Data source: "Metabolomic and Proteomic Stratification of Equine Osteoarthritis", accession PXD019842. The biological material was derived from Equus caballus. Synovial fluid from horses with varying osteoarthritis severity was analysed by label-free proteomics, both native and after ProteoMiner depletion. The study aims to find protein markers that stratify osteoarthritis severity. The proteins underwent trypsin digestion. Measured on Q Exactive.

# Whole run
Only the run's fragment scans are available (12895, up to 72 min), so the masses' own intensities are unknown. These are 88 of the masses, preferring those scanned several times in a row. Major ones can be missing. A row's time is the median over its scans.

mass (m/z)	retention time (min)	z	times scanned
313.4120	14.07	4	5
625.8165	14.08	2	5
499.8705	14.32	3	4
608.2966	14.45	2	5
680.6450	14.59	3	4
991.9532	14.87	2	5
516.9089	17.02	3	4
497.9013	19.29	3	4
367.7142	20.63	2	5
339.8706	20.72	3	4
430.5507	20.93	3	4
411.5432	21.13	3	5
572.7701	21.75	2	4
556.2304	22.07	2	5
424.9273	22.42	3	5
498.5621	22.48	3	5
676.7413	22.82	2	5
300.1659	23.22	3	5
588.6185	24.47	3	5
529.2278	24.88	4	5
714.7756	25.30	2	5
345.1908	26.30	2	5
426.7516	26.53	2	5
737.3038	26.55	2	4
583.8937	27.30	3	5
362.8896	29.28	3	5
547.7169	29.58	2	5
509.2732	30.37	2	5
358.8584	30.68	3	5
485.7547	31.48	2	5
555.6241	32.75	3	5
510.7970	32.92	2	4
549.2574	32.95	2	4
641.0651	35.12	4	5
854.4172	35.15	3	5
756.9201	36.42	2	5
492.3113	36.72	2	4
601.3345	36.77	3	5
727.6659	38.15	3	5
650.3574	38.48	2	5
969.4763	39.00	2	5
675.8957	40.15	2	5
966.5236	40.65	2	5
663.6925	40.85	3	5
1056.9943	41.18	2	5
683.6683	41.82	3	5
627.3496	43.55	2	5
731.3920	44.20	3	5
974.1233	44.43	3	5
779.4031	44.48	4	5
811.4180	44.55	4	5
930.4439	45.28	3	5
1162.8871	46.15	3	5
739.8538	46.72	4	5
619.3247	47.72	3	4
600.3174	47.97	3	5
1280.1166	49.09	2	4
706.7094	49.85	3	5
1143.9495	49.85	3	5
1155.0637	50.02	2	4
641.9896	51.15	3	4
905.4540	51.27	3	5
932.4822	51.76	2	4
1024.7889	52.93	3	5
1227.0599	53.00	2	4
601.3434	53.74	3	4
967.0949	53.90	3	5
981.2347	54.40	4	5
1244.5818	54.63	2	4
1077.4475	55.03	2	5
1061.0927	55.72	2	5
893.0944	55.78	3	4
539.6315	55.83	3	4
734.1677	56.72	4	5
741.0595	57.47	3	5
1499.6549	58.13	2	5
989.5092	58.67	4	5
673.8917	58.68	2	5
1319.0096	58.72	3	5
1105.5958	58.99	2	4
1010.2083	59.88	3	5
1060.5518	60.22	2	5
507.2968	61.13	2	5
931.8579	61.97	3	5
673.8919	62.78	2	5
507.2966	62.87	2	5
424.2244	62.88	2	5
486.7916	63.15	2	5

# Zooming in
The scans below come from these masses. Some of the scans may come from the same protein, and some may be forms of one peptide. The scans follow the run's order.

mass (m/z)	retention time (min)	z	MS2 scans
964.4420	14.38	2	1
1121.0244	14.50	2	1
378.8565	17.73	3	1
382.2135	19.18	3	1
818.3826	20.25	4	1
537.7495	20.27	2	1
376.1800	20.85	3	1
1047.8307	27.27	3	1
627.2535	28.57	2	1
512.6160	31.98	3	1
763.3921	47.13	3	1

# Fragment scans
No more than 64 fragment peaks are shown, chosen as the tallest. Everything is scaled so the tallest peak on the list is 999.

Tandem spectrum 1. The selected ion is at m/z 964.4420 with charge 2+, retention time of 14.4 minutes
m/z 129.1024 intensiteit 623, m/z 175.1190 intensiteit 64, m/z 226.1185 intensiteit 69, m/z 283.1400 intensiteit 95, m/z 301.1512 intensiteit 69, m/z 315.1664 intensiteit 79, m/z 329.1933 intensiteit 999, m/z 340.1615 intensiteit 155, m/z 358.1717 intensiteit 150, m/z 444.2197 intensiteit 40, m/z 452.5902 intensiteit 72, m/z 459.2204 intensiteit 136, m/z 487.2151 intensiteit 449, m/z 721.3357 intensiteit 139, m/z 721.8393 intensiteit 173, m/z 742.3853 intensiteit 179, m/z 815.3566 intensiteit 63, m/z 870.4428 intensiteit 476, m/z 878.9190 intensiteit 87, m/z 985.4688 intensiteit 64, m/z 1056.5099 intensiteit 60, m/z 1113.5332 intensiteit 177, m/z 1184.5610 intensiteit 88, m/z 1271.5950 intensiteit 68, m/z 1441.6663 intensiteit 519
Annotated peaks: 175.1190 [y1], 329.1933 [y3], 444.2197 [y4], 742.3853 [y7], 870.4428 [y9], 985.4688 [y10], 1056.5099 [y11], 1113.5332 [y12], 1184.5610 [y13], 1271.5950 [y14], 1441.6663 [y16], 721.3357 [y16++], 301.1512 [b3], 358.1717 [b4], 487.2151 [b5], 815.3566 [b9], 283.1400 [b3-H2O], 340.1615 [b4-H2O], 459.2204 [a5], 315.1664 [int KGE], 721.8393 [y16++ M+1]
Proposed peptide: GDKGEP[Oxidation]GSAGADGAP[Oxidation]GKDGPR (75%)
From: Collagen type III alpha 1 chain (COL3A1, A0A9L0T3T3), if the peptide is right

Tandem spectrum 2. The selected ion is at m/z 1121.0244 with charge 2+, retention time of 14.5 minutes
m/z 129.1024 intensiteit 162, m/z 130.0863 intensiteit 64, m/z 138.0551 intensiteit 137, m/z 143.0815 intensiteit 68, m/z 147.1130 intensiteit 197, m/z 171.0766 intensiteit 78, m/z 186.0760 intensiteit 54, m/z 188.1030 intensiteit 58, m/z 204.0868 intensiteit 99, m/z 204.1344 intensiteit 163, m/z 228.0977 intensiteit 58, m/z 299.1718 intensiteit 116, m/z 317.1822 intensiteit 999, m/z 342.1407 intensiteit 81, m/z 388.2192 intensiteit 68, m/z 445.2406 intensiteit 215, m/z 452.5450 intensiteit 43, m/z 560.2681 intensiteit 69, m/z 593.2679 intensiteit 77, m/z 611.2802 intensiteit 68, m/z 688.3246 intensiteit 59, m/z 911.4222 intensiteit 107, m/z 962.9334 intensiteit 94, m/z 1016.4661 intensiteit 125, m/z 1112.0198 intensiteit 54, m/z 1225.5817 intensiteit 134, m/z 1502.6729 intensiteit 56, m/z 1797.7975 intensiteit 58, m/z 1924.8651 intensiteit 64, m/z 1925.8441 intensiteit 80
Annotated peaks: 147.1130 [y1], 204.1344 [y2], 317.1822 [y3], 388.2192 [y4], 445.2406 [y5], 560.2681 [y6], 688.3246 [y8], 1016.4661 [y12], 1502.6729 [y17], 228.0977 [b3], 342.1407 [b5], 611.2802 [b8], 911.4222 [b11], 1225.5817 [b14], 1924.8651 [b23], 962.9334 [b23++], 129.1024 [y1-H2O], 130.0863 [y1-NH3], 299.1718 [y3-H2O], 593.2679 [b8-H2O], 1112.0198 [parent-H2O++], 143.0815 [int GP[Oxidation]-CO], 171.0766 [int GP[Oxidation]]
Proposed peptide: GGP[Oxidation]GGP[Oxidation]GVKGDKGEP[Oxidation]GSAGADGAP[Oxidation]GK (70%)
From: Collagen type III alpha 1 chain (COL3A1, A0A9L0T3T3), if the peptide is right

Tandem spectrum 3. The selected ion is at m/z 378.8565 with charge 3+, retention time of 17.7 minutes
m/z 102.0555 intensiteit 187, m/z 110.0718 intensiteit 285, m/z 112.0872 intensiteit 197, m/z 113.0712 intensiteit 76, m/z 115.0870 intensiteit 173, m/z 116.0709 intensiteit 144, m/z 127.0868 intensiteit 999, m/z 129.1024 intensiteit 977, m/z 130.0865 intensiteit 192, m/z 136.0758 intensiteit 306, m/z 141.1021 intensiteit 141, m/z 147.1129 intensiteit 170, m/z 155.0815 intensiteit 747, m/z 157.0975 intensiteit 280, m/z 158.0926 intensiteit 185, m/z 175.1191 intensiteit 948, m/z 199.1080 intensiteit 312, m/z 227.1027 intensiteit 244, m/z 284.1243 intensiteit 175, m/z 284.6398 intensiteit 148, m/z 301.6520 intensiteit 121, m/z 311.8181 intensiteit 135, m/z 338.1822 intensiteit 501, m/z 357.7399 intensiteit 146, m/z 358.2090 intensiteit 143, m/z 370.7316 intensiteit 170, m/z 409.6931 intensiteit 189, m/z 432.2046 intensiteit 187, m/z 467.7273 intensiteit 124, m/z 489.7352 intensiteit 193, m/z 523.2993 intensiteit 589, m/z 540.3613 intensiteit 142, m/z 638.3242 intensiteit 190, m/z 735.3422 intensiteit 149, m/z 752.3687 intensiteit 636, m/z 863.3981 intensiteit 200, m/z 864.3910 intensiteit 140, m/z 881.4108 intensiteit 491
Annotated peaks: 175.1191 [y1], 338.1822 [y2], 523.2993 [y3], 638.3242 [y4], 752.3687 [y5], 881.4108 [y6], 489.7352 [y7++], 157.0975 [b2], 158.0926 [y1-NH3], 735.3422 [y5-NH3], 863.3981 [y6-H2O], 864.3910 [y6-NH3], 432.2046 [y6-H2O++], 129.1024 [a2], 127.0868 [int GP-CO], 155.0815 [int GP], 199.1080 [int PE-CO], 227.1027 [int PE], 284.1243 [int GPE], 102.0555 [imm(E)], 112.0872 [imm(R-NH3)], 136.0758 [imm(Y)]
Proposed peptide: VGPENDK[Carbamidomethyl]YR (70%)
From: Fibrinogen gamma chain (FGG, F6W2Y1), if the peptide is right

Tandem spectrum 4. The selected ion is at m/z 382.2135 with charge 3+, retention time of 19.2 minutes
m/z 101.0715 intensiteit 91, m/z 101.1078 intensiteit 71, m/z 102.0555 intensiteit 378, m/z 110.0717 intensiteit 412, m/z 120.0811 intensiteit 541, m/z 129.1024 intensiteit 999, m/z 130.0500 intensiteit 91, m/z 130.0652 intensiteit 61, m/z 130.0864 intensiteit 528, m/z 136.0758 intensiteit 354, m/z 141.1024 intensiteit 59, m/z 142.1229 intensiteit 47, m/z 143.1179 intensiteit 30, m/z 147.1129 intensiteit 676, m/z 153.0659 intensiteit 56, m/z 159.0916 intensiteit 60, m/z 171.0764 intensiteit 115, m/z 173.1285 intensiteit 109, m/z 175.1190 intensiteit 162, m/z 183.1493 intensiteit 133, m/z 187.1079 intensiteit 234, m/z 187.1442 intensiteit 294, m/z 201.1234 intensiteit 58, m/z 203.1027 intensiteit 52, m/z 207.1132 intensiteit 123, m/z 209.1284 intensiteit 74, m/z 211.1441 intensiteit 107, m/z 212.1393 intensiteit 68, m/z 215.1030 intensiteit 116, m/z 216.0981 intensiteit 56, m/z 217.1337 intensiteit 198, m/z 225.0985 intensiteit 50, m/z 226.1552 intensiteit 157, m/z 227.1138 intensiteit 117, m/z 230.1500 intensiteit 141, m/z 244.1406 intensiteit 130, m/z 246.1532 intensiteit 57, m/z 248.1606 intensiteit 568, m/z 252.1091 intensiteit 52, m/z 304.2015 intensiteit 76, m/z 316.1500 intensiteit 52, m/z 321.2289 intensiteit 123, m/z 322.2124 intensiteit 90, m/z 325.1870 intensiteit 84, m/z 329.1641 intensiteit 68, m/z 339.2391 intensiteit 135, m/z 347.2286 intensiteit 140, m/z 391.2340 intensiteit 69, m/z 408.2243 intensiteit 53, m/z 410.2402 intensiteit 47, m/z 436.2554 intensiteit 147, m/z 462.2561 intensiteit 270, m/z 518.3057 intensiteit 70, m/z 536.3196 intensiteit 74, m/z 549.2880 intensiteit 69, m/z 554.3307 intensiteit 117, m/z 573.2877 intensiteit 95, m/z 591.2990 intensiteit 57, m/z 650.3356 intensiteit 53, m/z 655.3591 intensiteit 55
Annotated peaks: 147.1129 [y1], 248.1606 [y2], 347.2286 [y3], 462.2561 [y4], 591.2990 [y5], 226.1552 [b2], 339.2391 [b3], 554.3307 [b5], 129.1024 [y1-H2O], 130.0864 [y1-NH3], 230.1500 [y2-H2O], 573.2877 [y5-H2O], 209.1284 [b2-NH3], 321.2289 [b3-H2O], 322.2124 [b3-NH3], 436.2554 [b4-NH3], 536.3196 [b5-H2O], 101.1078 [a1], 316.1500 [int DVT], 325.1870 [int PLN], 102.0555 [imm(E)]
Proposed peptide: KPLNTEDVTK (99%)
From: Coagulation factor XIII A chain (F13A1, F6UZI2)

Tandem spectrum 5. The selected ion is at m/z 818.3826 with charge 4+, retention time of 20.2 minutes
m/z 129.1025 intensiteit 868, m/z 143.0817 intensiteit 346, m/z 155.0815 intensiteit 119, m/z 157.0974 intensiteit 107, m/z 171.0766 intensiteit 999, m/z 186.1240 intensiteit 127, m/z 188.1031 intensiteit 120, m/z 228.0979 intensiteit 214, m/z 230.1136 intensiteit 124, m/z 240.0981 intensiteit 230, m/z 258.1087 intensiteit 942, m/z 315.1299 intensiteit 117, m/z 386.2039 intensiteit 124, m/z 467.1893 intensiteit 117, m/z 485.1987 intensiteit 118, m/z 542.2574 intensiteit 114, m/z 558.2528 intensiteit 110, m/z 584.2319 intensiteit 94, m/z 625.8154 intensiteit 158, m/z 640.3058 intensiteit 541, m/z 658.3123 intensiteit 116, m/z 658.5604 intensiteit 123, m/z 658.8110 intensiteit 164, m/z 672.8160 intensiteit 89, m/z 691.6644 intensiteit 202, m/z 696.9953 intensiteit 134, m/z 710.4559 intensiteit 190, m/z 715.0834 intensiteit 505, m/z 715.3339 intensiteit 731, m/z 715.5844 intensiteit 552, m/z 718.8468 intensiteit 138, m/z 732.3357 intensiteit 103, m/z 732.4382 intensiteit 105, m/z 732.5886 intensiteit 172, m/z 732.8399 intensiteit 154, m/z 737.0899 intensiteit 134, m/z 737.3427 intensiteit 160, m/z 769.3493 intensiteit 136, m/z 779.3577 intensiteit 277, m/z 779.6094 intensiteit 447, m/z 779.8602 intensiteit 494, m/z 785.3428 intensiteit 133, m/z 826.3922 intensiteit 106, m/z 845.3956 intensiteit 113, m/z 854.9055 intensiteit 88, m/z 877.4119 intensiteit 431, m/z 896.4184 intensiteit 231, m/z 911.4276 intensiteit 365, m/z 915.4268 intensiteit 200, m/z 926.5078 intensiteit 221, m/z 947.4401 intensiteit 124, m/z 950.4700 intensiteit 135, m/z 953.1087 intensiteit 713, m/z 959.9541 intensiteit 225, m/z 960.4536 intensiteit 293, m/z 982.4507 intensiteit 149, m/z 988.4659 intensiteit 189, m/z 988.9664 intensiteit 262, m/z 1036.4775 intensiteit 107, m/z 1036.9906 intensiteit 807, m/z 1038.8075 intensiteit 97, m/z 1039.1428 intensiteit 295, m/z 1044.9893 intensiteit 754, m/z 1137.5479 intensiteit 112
Annotated peaks: 950.4700 [y10], 625.8154 [y13++], 718.8468 [y15++], 826.3922 [y17++], 854.9055 [y18++], 911.4276 [y19++], 959.9541 [y20++], 640.3058 [y20+++], 988.4659 [y21++], 1036.9906 [y22++], 691.6644 [y22+++], 877.4119 [y28+++], 896.4184 [y29+++], 915.4268 [y30+++], 953.1087 [y31+++], 1038.8075 [y34+++], 779.3577 [y34++++], 157.0974 [b2], 129.1025 [a2], 228.0979 [int P[Oxidation]GG], 240.0981 [int P[Oxidation]GS-H2O], 258.1087 [int P[Oxidation]GS], 315.1299 [int QGE], 485.1987 [int P[Oxidation]GSP[Oxidation]GG], 558.2528 [int P[Oxidation]GSDGK], 779.6094 [y34++++ M+1], 779.8602 [y34++++ M+2], 960.4536 [y20++ M+1], 988.9664 [y21++ M+1], 1039.1428 [y34+++ M+1]
Proposed peptide: GVP[Oxidation]GSP[Oxidation]GGP[Oxidation]GSDGKPGPP[Oxidation]GSQGESGRP[Oxidation]GPP[Oxidation]GPSGPR (20%); else GVPGSP[Oxidation]GGP[Oxidation]GSDGKP[Oxidation]GPP[Oxidation]GSQGESGRP[Oxidation]GP[Oxidation]PGPSGPR (5%); else GVP[Oxidation]GSPGGP[Oxidation]GSDGKP[Oxidation]GPP[Oxidation]GSQGESGRP[Oxidation]GP[Oxidation]PGPSGPR (5%); else GVP[Oxidation]GSP[Oxidation]GGPGSDGKP[Oxidation]GPP[Oxidation]GSQGESGRP[Oxidation]GP[Oxidation]PGPSGPR (5%)
From: Collagen type III alpha 1 chain (COL3A1, A0A9L0T3T3), if the peptide is right

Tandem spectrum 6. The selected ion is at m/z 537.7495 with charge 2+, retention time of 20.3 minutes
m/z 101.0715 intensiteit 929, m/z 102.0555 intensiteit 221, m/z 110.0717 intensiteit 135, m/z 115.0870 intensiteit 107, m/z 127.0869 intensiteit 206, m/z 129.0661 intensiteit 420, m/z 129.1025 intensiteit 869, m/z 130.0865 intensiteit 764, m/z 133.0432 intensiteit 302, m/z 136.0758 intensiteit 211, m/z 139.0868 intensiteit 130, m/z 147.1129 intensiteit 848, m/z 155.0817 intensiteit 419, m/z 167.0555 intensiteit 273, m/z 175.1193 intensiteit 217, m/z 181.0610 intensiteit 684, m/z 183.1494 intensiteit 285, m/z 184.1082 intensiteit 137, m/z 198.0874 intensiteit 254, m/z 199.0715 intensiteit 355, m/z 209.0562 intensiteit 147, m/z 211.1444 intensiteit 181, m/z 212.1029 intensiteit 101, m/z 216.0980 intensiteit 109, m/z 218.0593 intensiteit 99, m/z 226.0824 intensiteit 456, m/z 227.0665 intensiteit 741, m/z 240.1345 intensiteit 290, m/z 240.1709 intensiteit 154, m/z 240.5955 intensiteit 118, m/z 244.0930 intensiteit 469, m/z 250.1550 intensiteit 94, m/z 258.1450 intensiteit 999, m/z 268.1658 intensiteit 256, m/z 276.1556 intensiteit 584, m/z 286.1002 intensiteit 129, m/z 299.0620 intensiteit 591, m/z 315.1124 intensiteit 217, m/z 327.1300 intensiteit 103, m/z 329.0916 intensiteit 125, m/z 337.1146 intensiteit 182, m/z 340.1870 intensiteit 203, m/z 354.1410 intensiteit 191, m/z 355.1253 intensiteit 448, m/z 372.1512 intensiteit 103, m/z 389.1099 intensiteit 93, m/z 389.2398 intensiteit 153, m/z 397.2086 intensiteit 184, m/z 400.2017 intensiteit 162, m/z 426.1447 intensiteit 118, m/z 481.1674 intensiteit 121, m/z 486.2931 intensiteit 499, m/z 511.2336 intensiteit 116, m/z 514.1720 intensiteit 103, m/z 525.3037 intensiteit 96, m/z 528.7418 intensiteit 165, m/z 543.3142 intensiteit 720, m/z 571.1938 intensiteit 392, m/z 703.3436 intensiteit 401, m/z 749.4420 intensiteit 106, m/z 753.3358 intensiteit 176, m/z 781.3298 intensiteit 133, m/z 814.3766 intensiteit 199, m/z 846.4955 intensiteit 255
Annotated peaks: 147.1129 [y1], 276.1556 [y2], 389.2398 [y3], 486.2931 [y4], 543.3142 [y5], 703.3436 [y6], 244.0930 [b2], 372.1512 [b3], 129.1025 [y1-H2O], 130.0865 [y1-NH3], 258.1450 [y2-H2O], 525.3037 [y5-H2O], 814.3766 [y7-NH3], 226.0824 [b2-H2O], 227.0665 [b2-NH3], 354.1410 [b3-H2O], 355.1253 [b3-NH3], 514.1720 [b4-H2O], 571.1938 [b5-H2O], 781.3298 [b7-H2O], 101.0715 [a1], 216.0980 [a2], 528.7418 [parent-H2O++], 127.0869 [int GP-CO], 155.0817 [int GP], 183.1494 [int PL-CO], 211.1444 [int PL], 218.0593 [int C[Carbamidomethyl]G], 268.1658 [int GPL], 315.1124 [int C[Carbamidomethyl]GP], 340.1870 [int PLE], 397.2086 [int GPLE], 102.0555 [imm(E)], 133.0432 [imm(C(cam))]
Proposed peptide: QDQC[Carbamidomethyl]GPLEK (99%)
From: Lipocalin/cytosolic fatty-acid binding domain-containing protein (LOC100050100, A0A9L0RPN5)

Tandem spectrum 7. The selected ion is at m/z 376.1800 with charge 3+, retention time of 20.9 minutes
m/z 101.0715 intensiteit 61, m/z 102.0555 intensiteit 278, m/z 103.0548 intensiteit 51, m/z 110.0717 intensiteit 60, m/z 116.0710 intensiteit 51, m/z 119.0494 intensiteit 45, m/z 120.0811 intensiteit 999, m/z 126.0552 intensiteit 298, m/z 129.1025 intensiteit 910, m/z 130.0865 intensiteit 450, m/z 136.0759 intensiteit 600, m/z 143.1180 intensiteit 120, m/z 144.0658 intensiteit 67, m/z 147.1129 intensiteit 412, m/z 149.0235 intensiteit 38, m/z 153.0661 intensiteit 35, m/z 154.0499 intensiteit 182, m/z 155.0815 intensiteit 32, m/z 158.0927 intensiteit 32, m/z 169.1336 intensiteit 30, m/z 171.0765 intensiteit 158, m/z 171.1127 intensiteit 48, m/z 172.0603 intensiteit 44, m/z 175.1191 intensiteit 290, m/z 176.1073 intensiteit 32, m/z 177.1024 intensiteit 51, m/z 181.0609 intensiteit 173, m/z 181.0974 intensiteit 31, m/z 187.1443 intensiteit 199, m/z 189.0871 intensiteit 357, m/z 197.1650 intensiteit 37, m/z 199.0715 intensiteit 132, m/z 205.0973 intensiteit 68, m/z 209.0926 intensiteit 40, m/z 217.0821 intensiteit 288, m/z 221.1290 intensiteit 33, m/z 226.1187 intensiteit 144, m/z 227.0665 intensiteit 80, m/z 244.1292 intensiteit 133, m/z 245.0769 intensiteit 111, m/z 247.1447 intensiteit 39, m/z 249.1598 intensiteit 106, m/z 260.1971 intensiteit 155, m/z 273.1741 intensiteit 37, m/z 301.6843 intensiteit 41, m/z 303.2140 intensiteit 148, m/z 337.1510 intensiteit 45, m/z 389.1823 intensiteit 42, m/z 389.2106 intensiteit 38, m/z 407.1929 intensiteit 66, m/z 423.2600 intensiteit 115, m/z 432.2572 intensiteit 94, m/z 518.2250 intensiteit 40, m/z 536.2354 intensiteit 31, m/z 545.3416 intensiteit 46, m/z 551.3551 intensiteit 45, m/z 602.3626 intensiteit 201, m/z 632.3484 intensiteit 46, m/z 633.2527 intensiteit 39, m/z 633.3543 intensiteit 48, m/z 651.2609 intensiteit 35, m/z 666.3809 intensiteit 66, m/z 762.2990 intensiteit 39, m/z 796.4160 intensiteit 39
Annotated peaks: 147.1129 [y1], 260.1971 [y2], 423.2600 [y3], 551.3551 [y4], 666.3809 [y5], 217.0821 [b2], 129.1025 [y1-H2O], 130.0865 [y1-NH3], 389.2106 [y6-H2O++], 199.0715 [b2-H2O], 189.0871 [a2], 407.1929 [int DKY], 536.2354 [int EDKY], 102.0555 [imm(E)], 136.0759 [imm(Y)]
Proposed peptide: SEDEDKYLK (99%)
From: Secreted phosphoprotein 1 (SPP1, F7AYC1)

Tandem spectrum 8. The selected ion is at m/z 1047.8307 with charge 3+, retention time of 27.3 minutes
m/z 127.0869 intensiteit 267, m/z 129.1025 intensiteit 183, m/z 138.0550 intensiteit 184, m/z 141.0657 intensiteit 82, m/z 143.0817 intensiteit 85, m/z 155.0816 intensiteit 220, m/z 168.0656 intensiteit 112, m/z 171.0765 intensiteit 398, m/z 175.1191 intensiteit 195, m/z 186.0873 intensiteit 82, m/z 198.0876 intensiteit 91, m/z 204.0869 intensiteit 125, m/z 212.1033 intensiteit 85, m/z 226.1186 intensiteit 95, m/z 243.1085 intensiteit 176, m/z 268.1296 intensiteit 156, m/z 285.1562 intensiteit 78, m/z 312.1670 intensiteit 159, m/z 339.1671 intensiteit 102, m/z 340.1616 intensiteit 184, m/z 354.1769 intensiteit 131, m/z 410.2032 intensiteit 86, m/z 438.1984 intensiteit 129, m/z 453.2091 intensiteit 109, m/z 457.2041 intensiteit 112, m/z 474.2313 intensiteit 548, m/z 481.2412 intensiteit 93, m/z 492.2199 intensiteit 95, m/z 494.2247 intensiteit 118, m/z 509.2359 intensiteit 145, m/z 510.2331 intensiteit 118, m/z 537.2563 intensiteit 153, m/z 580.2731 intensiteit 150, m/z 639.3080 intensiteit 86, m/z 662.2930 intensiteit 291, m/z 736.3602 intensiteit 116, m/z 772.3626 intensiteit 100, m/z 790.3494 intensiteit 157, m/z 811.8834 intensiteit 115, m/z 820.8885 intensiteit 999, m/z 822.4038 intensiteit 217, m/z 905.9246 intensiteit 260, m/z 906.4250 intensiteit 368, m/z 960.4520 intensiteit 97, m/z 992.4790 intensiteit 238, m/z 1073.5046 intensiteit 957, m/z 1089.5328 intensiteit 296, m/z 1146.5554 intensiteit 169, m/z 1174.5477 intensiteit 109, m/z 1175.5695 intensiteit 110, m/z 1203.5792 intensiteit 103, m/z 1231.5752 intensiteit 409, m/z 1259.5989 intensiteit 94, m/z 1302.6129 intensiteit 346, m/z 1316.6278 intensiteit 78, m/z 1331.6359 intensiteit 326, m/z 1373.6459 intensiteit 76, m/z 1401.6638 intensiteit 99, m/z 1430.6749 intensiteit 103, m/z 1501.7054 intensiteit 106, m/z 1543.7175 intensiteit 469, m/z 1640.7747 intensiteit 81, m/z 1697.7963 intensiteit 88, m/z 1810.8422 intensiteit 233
Annotated peaks: 175.1191 [y1], 474.2313 [y4], 662.2930 [y6], 790.3494 [y7], 960.4520 [y9], 1073.5046 [y10], 537.2563 [y10++], 1174.5477 [y11], 1231.5752 [y12], 1302.6129 [y13], 1373.6459 [y14], 1430.6749 [y15], 1543.7175 [y16], 772.3626 [y16++], 1640.7747 [y17], 820.8885 [y17++], 1697.7963 [y18], 1810.8422 [y19], 905.9246 [y19++], 1146.5554 [y25++], 1316.6278 [y29++], 1401.6638 [y31++], 186.0873 [b3], 243.1085 [b4], 340.1616 [b5], 453.2091 [b6], 510.2331 [b7], 1203.5792 [b15], 1331.6359 [b17], 1501.7054 [b19], 457.2041 [y4-NH3], 811.8834 [y17-H2O++], 492.2199 [b7-H2O], 312.1670 [a5], 127.0869 [int GP-CO], 143.0817 [int AA], 155.0816 [int GP], 171.0765 [int P[Oxidation]G], 226.1186 [int AGP], 268.1296 [int GPP[Oxidation]], 339.1671 [int AGPP[Oxidation]], 410.2032 [int PAGAP[Oxidation]], 438.1984 [int P[Oxidation]GPP[Oxidation]G], 494.2247 [int PP[Oxidation]GPE], 509.2359 [int P[Oxidation]GPP[Oxidation]GA], 906.4250 [y19++ M+1]
Proposed peptide: GGAGPP[Oxidation]GPEGGKGPAGAP[Oxidation]GPP[Oxidation]GAAGTP[Oxidation]GLQGMP[Oxidation]GER (75%)
From: Collagen type III alpha 1 chain (COL3A1, A0A9L0T3T3), if the peptide is right

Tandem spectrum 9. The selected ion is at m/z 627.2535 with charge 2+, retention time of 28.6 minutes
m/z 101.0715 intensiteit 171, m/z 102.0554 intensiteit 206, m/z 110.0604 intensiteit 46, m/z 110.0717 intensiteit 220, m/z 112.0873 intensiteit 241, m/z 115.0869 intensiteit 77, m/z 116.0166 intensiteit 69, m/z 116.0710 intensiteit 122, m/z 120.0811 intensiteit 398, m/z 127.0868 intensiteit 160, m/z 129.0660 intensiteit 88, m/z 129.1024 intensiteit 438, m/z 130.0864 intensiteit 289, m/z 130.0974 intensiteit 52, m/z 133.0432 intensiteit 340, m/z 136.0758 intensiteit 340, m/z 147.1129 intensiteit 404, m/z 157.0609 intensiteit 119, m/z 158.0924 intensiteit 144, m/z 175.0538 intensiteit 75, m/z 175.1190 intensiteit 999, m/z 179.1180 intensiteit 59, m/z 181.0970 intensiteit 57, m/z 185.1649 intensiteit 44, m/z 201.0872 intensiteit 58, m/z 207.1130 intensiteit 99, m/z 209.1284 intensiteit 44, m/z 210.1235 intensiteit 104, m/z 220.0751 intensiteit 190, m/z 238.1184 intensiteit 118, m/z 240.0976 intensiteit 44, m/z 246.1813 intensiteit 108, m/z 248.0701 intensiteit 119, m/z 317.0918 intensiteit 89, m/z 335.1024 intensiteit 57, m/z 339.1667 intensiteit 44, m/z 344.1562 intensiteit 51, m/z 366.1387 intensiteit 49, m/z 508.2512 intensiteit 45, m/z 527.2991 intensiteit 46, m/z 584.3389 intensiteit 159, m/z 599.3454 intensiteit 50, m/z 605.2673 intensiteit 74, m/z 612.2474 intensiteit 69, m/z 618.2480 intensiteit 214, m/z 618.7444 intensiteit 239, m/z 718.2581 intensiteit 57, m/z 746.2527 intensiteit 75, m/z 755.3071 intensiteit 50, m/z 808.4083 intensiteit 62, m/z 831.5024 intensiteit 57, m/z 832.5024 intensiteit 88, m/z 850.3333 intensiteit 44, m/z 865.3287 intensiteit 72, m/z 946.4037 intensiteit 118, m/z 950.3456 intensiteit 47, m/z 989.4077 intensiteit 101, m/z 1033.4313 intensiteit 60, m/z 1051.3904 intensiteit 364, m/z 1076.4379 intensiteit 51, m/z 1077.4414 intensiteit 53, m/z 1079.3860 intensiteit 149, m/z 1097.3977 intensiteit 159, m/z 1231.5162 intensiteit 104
Annotated peaks: no ion series assigned
Proposed peptide: not identified

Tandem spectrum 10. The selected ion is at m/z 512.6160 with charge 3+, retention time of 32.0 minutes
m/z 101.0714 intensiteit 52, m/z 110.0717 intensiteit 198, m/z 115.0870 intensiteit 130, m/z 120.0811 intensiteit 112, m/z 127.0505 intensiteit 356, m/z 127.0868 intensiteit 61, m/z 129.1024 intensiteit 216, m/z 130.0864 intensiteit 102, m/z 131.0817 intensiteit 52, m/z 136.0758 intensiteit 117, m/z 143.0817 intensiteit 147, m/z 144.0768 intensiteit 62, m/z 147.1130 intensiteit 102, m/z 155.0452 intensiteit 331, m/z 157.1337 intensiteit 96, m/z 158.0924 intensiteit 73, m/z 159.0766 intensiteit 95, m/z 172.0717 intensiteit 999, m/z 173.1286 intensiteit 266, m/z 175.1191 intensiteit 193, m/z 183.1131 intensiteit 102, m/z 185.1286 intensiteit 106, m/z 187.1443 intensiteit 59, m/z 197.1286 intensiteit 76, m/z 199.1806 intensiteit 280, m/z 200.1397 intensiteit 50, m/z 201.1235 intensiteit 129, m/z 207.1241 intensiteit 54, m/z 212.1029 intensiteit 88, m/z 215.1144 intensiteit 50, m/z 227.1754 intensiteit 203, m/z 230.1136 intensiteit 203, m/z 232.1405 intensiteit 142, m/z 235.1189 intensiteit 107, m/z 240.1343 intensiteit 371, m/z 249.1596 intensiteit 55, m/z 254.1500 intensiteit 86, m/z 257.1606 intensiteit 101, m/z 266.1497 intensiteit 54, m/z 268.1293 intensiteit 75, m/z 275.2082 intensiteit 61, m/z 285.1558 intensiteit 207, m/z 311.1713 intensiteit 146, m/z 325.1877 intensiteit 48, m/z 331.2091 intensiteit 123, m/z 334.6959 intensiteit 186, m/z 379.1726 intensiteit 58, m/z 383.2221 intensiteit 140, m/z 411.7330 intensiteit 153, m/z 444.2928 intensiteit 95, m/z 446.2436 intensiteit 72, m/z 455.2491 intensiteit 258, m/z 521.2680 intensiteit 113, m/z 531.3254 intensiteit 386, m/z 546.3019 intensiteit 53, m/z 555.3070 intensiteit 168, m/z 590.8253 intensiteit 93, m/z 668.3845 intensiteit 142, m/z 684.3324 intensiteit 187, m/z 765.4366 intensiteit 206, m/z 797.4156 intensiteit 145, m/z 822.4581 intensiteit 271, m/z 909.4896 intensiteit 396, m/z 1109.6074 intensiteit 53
Annotated peaks: 175.1191 [y1], 232.1405 [y2], 331.2091 [y3], 444.2928 [y4], 531.3254 [y5], 668.3845 [y6], 334.6959 [y6++], 765.4366 [y7], 383.2221 [y7++], 822.4581 [y8], 411.7330 [y8++], 909.4896 [y9], 455.2491 [y9++], 1109.6074 [y11], 555.3070 [y11++], 590.8253 [y12++], 172.0717 [b2], 285.1558 [b3], 158.0924 [y1-NH3], 215.1144 [y2-NH3], 446.2436 [y9-H2O++], 546.3019 [y11-H2O++], 155.0452 [b2-NH3], 268.1293 [b3-NH3], 144.0768 [a2], 257.1606 [a3], 115.0870 [int AA-CO], 131.0817 [int AS-CO], 143.0817 [int AA], 157.1337 [int LA-CO], 159.0766 [int AS], 173.1286 [int SL-CO], 183.1131 [int SL-H2O], 185.1286 [int LA], 201.1235 [int SL], 207.1241 [int PH-CO], 212.1029 [int AAS-H2O], 230.1136 [int AAS], 235.1189 [int PH], 379.1726 [int SGPH], 110.0717 [imm(H)]
Proposed peptide: GNLAASLSGPHSIVGR (99%)
From: Superoxide dismutase [Cu-Zn] (SOD3, A0A9L0SUY6)

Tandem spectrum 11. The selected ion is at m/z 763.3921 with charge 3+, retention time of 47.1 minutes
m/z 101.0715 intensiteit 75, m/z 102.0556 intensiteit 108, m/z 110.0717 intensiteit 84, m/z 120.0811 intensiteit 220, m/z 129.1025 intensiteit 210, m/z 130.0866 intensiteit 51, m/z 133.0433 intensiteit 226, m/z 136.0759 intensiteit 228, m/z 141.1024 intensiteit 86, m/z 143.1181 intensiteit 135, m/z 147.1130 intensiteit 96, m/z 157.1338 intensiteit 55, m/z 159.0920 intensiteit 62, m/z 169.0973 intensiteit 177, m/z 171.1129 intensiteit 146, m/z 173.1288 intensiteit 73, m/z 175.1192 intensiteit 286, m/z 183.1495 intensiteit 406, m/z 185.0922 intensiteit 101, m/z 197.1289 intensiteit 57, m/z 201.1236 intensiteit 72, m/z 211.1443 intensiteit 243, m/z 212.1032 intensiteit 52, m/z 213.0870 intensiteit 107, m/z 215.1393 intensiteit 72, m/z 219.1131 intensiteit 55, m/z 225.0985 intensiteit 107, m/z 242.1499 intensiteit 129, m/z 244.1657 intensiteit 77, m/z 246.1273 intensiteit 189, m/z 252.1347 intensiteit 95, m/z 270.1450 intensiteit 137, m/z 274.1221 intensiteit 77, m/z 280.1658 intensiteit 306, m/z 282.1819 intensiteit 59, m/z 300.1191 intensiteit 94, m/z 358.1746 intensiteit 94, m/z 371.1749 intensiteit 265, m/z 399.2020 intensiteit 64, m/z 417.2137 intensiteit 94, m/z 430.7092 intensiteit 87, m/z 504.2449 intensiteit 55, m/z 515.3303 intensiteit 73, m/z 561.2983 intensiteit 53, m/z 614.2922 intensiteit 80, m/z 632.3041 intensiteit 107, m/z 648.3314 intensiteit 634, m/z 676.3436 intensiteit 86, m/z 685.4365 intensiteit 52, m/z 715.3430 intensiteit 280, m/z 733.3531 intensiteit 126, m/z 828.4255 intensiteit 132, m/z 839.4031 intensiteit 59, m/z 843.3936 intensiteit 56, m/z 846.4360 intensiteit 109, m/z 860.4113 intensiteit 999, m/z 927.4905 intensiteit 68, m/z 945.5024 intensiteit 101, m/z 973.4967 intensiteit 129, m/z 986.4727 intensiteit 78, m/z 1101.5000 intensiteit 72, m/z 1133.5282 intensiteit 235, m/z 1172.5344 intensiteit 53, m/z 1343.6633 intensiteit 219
Annotated peaks: 175.1192 [y1], 561.2983 [y5], 648.3314 [y6], 860.4113 [y8], 430.7092 [y8++], 973.4967 [y9], 1133.5282 [y10], 1343.6633 [y12], 169.0973 [b2], 270.1450 [b3], 417.2137 [b4], 504.2449 [b5], 632.3041 [b6], 733.3531 [b7], 846.4360 [b8], 945.5024 [b9], 252.1347 [b3-H2O], 399.2020 [b4-H2O], 614.2922 [b6-H2O], 715.3430 [b7-H2O], 828.4255 [b8-H2O], 927.4905 [b9-H2O], 141.1024 [a2], 242.1499 [a3], 143.1181 [int GL-CO], 171.1129 [int GL], 173.1288 [int LS-CO], 183.1495 [int PI-CO], 185.0922 [int PD-CO], 197.1289 [int VP], 201.1236 [int LS], 211.1443 [int PI], 213.0870 [int PD], 215.1393 [int TI], 246.1273 [int IC[Carbamidomethyl]-CO], 274.1221 [int IC[Carbamidomethyl]], 300.1191 [int PDS], 371.1749 [int PIC[Carbamidomethyl]], 101.0715 [imm(Q)], 102.0556 [imm(E)], 120.0811 [imm(F)], 133.0433 [imm(C(cam))]
Proposed peptide: PATFSQTIVPIC[Carbamidomethyl]LPDSGLSER (99%)
From: Vitamin K-dependent protein C (PROC, A0A5F5PZL5)

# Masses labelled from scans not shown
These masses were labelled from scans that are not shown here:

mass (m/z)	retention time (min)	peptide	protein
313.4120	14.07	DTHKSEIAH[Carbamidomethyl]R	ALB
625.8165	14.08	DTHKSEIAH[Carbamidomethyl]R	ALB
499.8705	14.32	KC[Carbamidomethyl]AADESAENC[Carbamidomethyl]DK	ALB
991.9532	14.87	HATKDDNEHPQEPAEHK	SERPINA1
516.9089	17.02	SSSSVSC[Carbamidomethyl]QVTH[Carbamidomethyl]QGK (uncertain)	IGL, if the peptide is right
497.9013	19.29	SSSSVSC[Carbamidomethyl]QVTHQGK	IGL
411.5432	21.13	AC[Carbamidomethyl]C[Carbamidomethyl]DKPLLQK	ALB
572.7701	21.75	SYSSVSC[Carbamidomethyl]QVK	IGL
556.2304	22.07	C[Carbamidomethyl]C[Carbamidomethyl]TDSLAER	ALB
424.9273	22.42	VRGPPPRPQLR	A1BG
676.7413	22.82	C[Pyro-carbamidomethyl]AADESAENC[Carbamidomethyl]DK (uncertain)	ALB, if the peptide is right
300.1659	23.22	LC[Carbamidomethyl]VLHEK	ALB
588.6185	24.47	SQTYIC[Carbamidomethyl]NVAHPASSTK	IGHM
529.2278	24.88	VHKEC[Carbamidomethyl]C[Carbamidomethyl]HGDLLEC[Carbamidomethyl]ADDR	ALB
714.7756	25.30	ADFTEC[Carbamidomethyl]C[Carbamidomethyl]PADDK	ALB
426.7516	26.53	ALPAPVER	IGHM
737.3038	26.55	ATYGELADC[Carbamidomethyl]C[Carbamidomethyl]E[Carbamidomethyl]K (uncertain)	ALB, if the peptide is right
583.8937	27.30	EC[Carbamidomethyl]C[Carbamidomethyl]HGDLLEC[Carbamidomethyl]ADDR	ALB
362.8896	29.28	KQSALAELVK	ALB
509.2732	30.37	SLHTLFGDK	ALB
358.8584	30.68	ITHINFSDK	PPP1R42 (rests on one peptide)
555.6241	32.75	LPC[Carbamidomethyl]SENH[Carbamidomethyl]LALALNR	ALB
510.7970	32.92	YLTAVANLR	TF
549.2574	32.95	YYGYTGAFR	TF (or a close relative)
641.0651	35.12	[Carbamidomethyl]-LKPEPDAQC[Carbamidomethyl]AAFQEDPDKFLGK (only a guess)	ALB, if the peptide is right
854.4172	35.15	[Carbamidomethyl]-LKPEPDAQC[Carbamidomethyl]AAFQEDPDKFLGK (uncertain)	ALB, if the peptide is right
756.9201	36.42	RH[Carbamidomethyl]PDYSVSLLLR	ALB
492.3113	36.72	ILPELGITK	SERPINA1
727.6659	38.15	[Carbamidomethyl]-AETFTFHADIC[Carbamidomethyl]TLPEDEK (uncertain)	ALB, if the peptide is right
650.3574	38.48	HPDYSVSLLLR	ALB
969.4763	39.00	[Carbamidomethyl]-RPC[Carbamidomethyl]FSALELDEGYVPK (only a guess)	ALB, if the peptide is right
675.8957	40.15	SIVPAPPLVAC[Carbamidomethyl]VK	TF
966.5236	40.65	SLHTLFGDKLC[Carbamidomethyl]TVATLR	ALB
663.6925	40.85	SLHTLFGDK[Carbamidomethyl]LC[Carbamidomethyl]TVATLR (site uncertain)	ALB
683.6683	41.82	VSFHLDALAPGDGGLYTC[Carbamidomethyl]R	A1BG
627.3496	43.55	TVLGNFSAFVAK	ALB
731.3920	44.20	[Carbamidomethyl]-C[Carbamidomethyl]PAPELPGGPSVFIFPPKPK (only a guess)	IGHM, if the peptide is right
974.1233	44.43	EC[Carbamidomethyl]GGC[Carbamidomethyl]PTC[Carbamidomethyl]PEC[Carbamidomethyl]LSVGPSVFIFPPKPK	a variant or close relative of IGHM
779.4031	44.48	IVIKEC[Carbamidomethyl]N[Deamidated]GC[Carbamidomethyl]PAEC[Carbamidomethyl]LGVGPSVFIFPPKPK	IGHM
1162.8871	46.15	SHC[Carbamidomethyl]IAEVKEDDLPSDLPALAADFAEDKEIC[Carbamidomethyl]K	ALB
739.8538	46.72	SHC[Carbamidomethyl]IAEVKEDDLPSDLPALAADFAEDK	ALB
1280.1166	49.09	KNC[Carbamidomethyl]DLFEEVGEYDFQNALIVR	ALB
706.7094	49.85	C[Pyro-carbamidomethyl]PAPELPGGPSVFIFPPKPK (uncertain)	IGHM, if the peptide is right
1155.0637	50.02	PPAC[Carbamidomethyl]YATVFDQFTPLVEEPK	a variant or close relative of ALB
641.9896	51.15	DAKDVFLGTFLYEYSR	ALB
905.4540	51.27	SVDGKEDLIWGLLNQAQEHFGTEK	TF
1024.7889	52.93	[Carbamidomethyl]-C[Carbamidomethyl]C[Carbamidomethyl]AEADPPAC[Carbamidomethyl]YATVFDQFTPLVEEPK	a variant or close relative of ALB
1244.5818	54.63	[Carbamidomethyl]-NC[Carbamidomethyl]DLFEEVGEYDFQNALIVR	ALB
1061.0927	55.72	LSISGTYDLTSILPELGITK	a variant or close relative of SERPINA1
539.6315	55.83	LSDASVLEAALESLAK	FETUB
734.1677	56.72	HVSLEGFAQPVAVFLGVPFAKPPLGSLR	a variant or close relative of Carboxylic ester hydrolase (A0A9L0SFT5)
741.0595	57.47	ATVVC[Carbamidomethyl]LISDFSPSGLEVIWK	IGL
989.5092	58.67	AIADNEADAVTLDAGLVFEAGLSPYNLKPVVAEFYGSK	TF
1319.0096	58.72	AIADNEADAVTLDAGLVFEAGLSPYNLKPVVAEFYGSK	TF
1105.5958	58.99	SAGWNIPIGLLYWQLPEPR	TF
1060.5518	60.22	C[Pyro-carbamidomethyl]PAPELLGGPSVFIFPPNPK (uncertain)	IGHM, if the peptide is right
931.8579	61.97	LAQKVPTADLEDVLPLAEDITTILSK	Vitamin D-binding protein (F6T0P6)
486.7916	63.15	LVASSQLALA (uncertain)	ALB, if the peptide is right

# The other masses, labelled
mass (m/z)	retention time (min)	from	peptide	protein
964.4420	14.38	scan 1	GDKGEP[Oxidation]GSAGADGAP[Oxidation]GKDGPR (uncertain)	COL3A1, if the peptide is right
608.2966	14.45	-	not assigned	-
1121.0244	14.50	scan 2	GGP[Oxidation]GGP[Oxidation]GVKGDKGEP[Oxidation]GSAGADGAP[Oxidation]GK (uncertain)	COL3A1, if the peptide is right
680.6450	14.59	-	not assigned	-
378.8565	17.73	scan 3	VGPENDK[Carbamidomethyl]YR (uncertain)	FGG, if the peptide is right
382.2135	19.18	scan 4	KPLNTEDVTK	F13A1
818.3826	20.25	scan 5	GVP[Oxidation]GSP[Oxidation]GGP[Oxidation]GSDGKPGPP[Oxidation]GSQGESGRP[Oxidation]GPP[Oxidation]GPSGPR (only a guess)	COL3A1, if the peptide is right
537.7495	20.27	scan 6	QDQC[Carbamidomethyl]GPLEK	Lipocalin/cytosolic fatty-acid binding domain-containing protein (A0A9L0RPN5)
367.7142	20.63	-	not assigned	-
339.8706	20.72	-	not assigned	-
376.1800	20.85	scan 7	SEDEDKYLK	SPP1
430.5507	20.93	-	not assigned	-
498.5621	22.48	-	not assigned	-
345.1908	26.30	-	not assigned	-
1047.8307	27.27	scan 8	GGAGPP[Oxidation]GPEGGKGPAGAP[Oxidation]GPP[Oxidation]GAAGTP[Oxidation]GLQGMP[Oxidation]GER (uncertain)	COL3A1, if the peptide is right
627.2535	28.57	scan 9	not assigned	-
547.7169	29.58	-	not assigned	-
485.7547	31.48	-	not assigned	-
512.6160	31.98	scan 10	GNLAASLSGPHSIVGR	SOD3
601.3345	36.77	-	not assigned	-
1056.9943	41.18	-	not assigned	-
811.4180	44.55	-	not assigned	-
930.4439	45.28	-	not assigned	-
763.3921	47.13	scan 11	PATFSQTIVPIC[Carbamidomethyl]LPDSGLSER	PROC
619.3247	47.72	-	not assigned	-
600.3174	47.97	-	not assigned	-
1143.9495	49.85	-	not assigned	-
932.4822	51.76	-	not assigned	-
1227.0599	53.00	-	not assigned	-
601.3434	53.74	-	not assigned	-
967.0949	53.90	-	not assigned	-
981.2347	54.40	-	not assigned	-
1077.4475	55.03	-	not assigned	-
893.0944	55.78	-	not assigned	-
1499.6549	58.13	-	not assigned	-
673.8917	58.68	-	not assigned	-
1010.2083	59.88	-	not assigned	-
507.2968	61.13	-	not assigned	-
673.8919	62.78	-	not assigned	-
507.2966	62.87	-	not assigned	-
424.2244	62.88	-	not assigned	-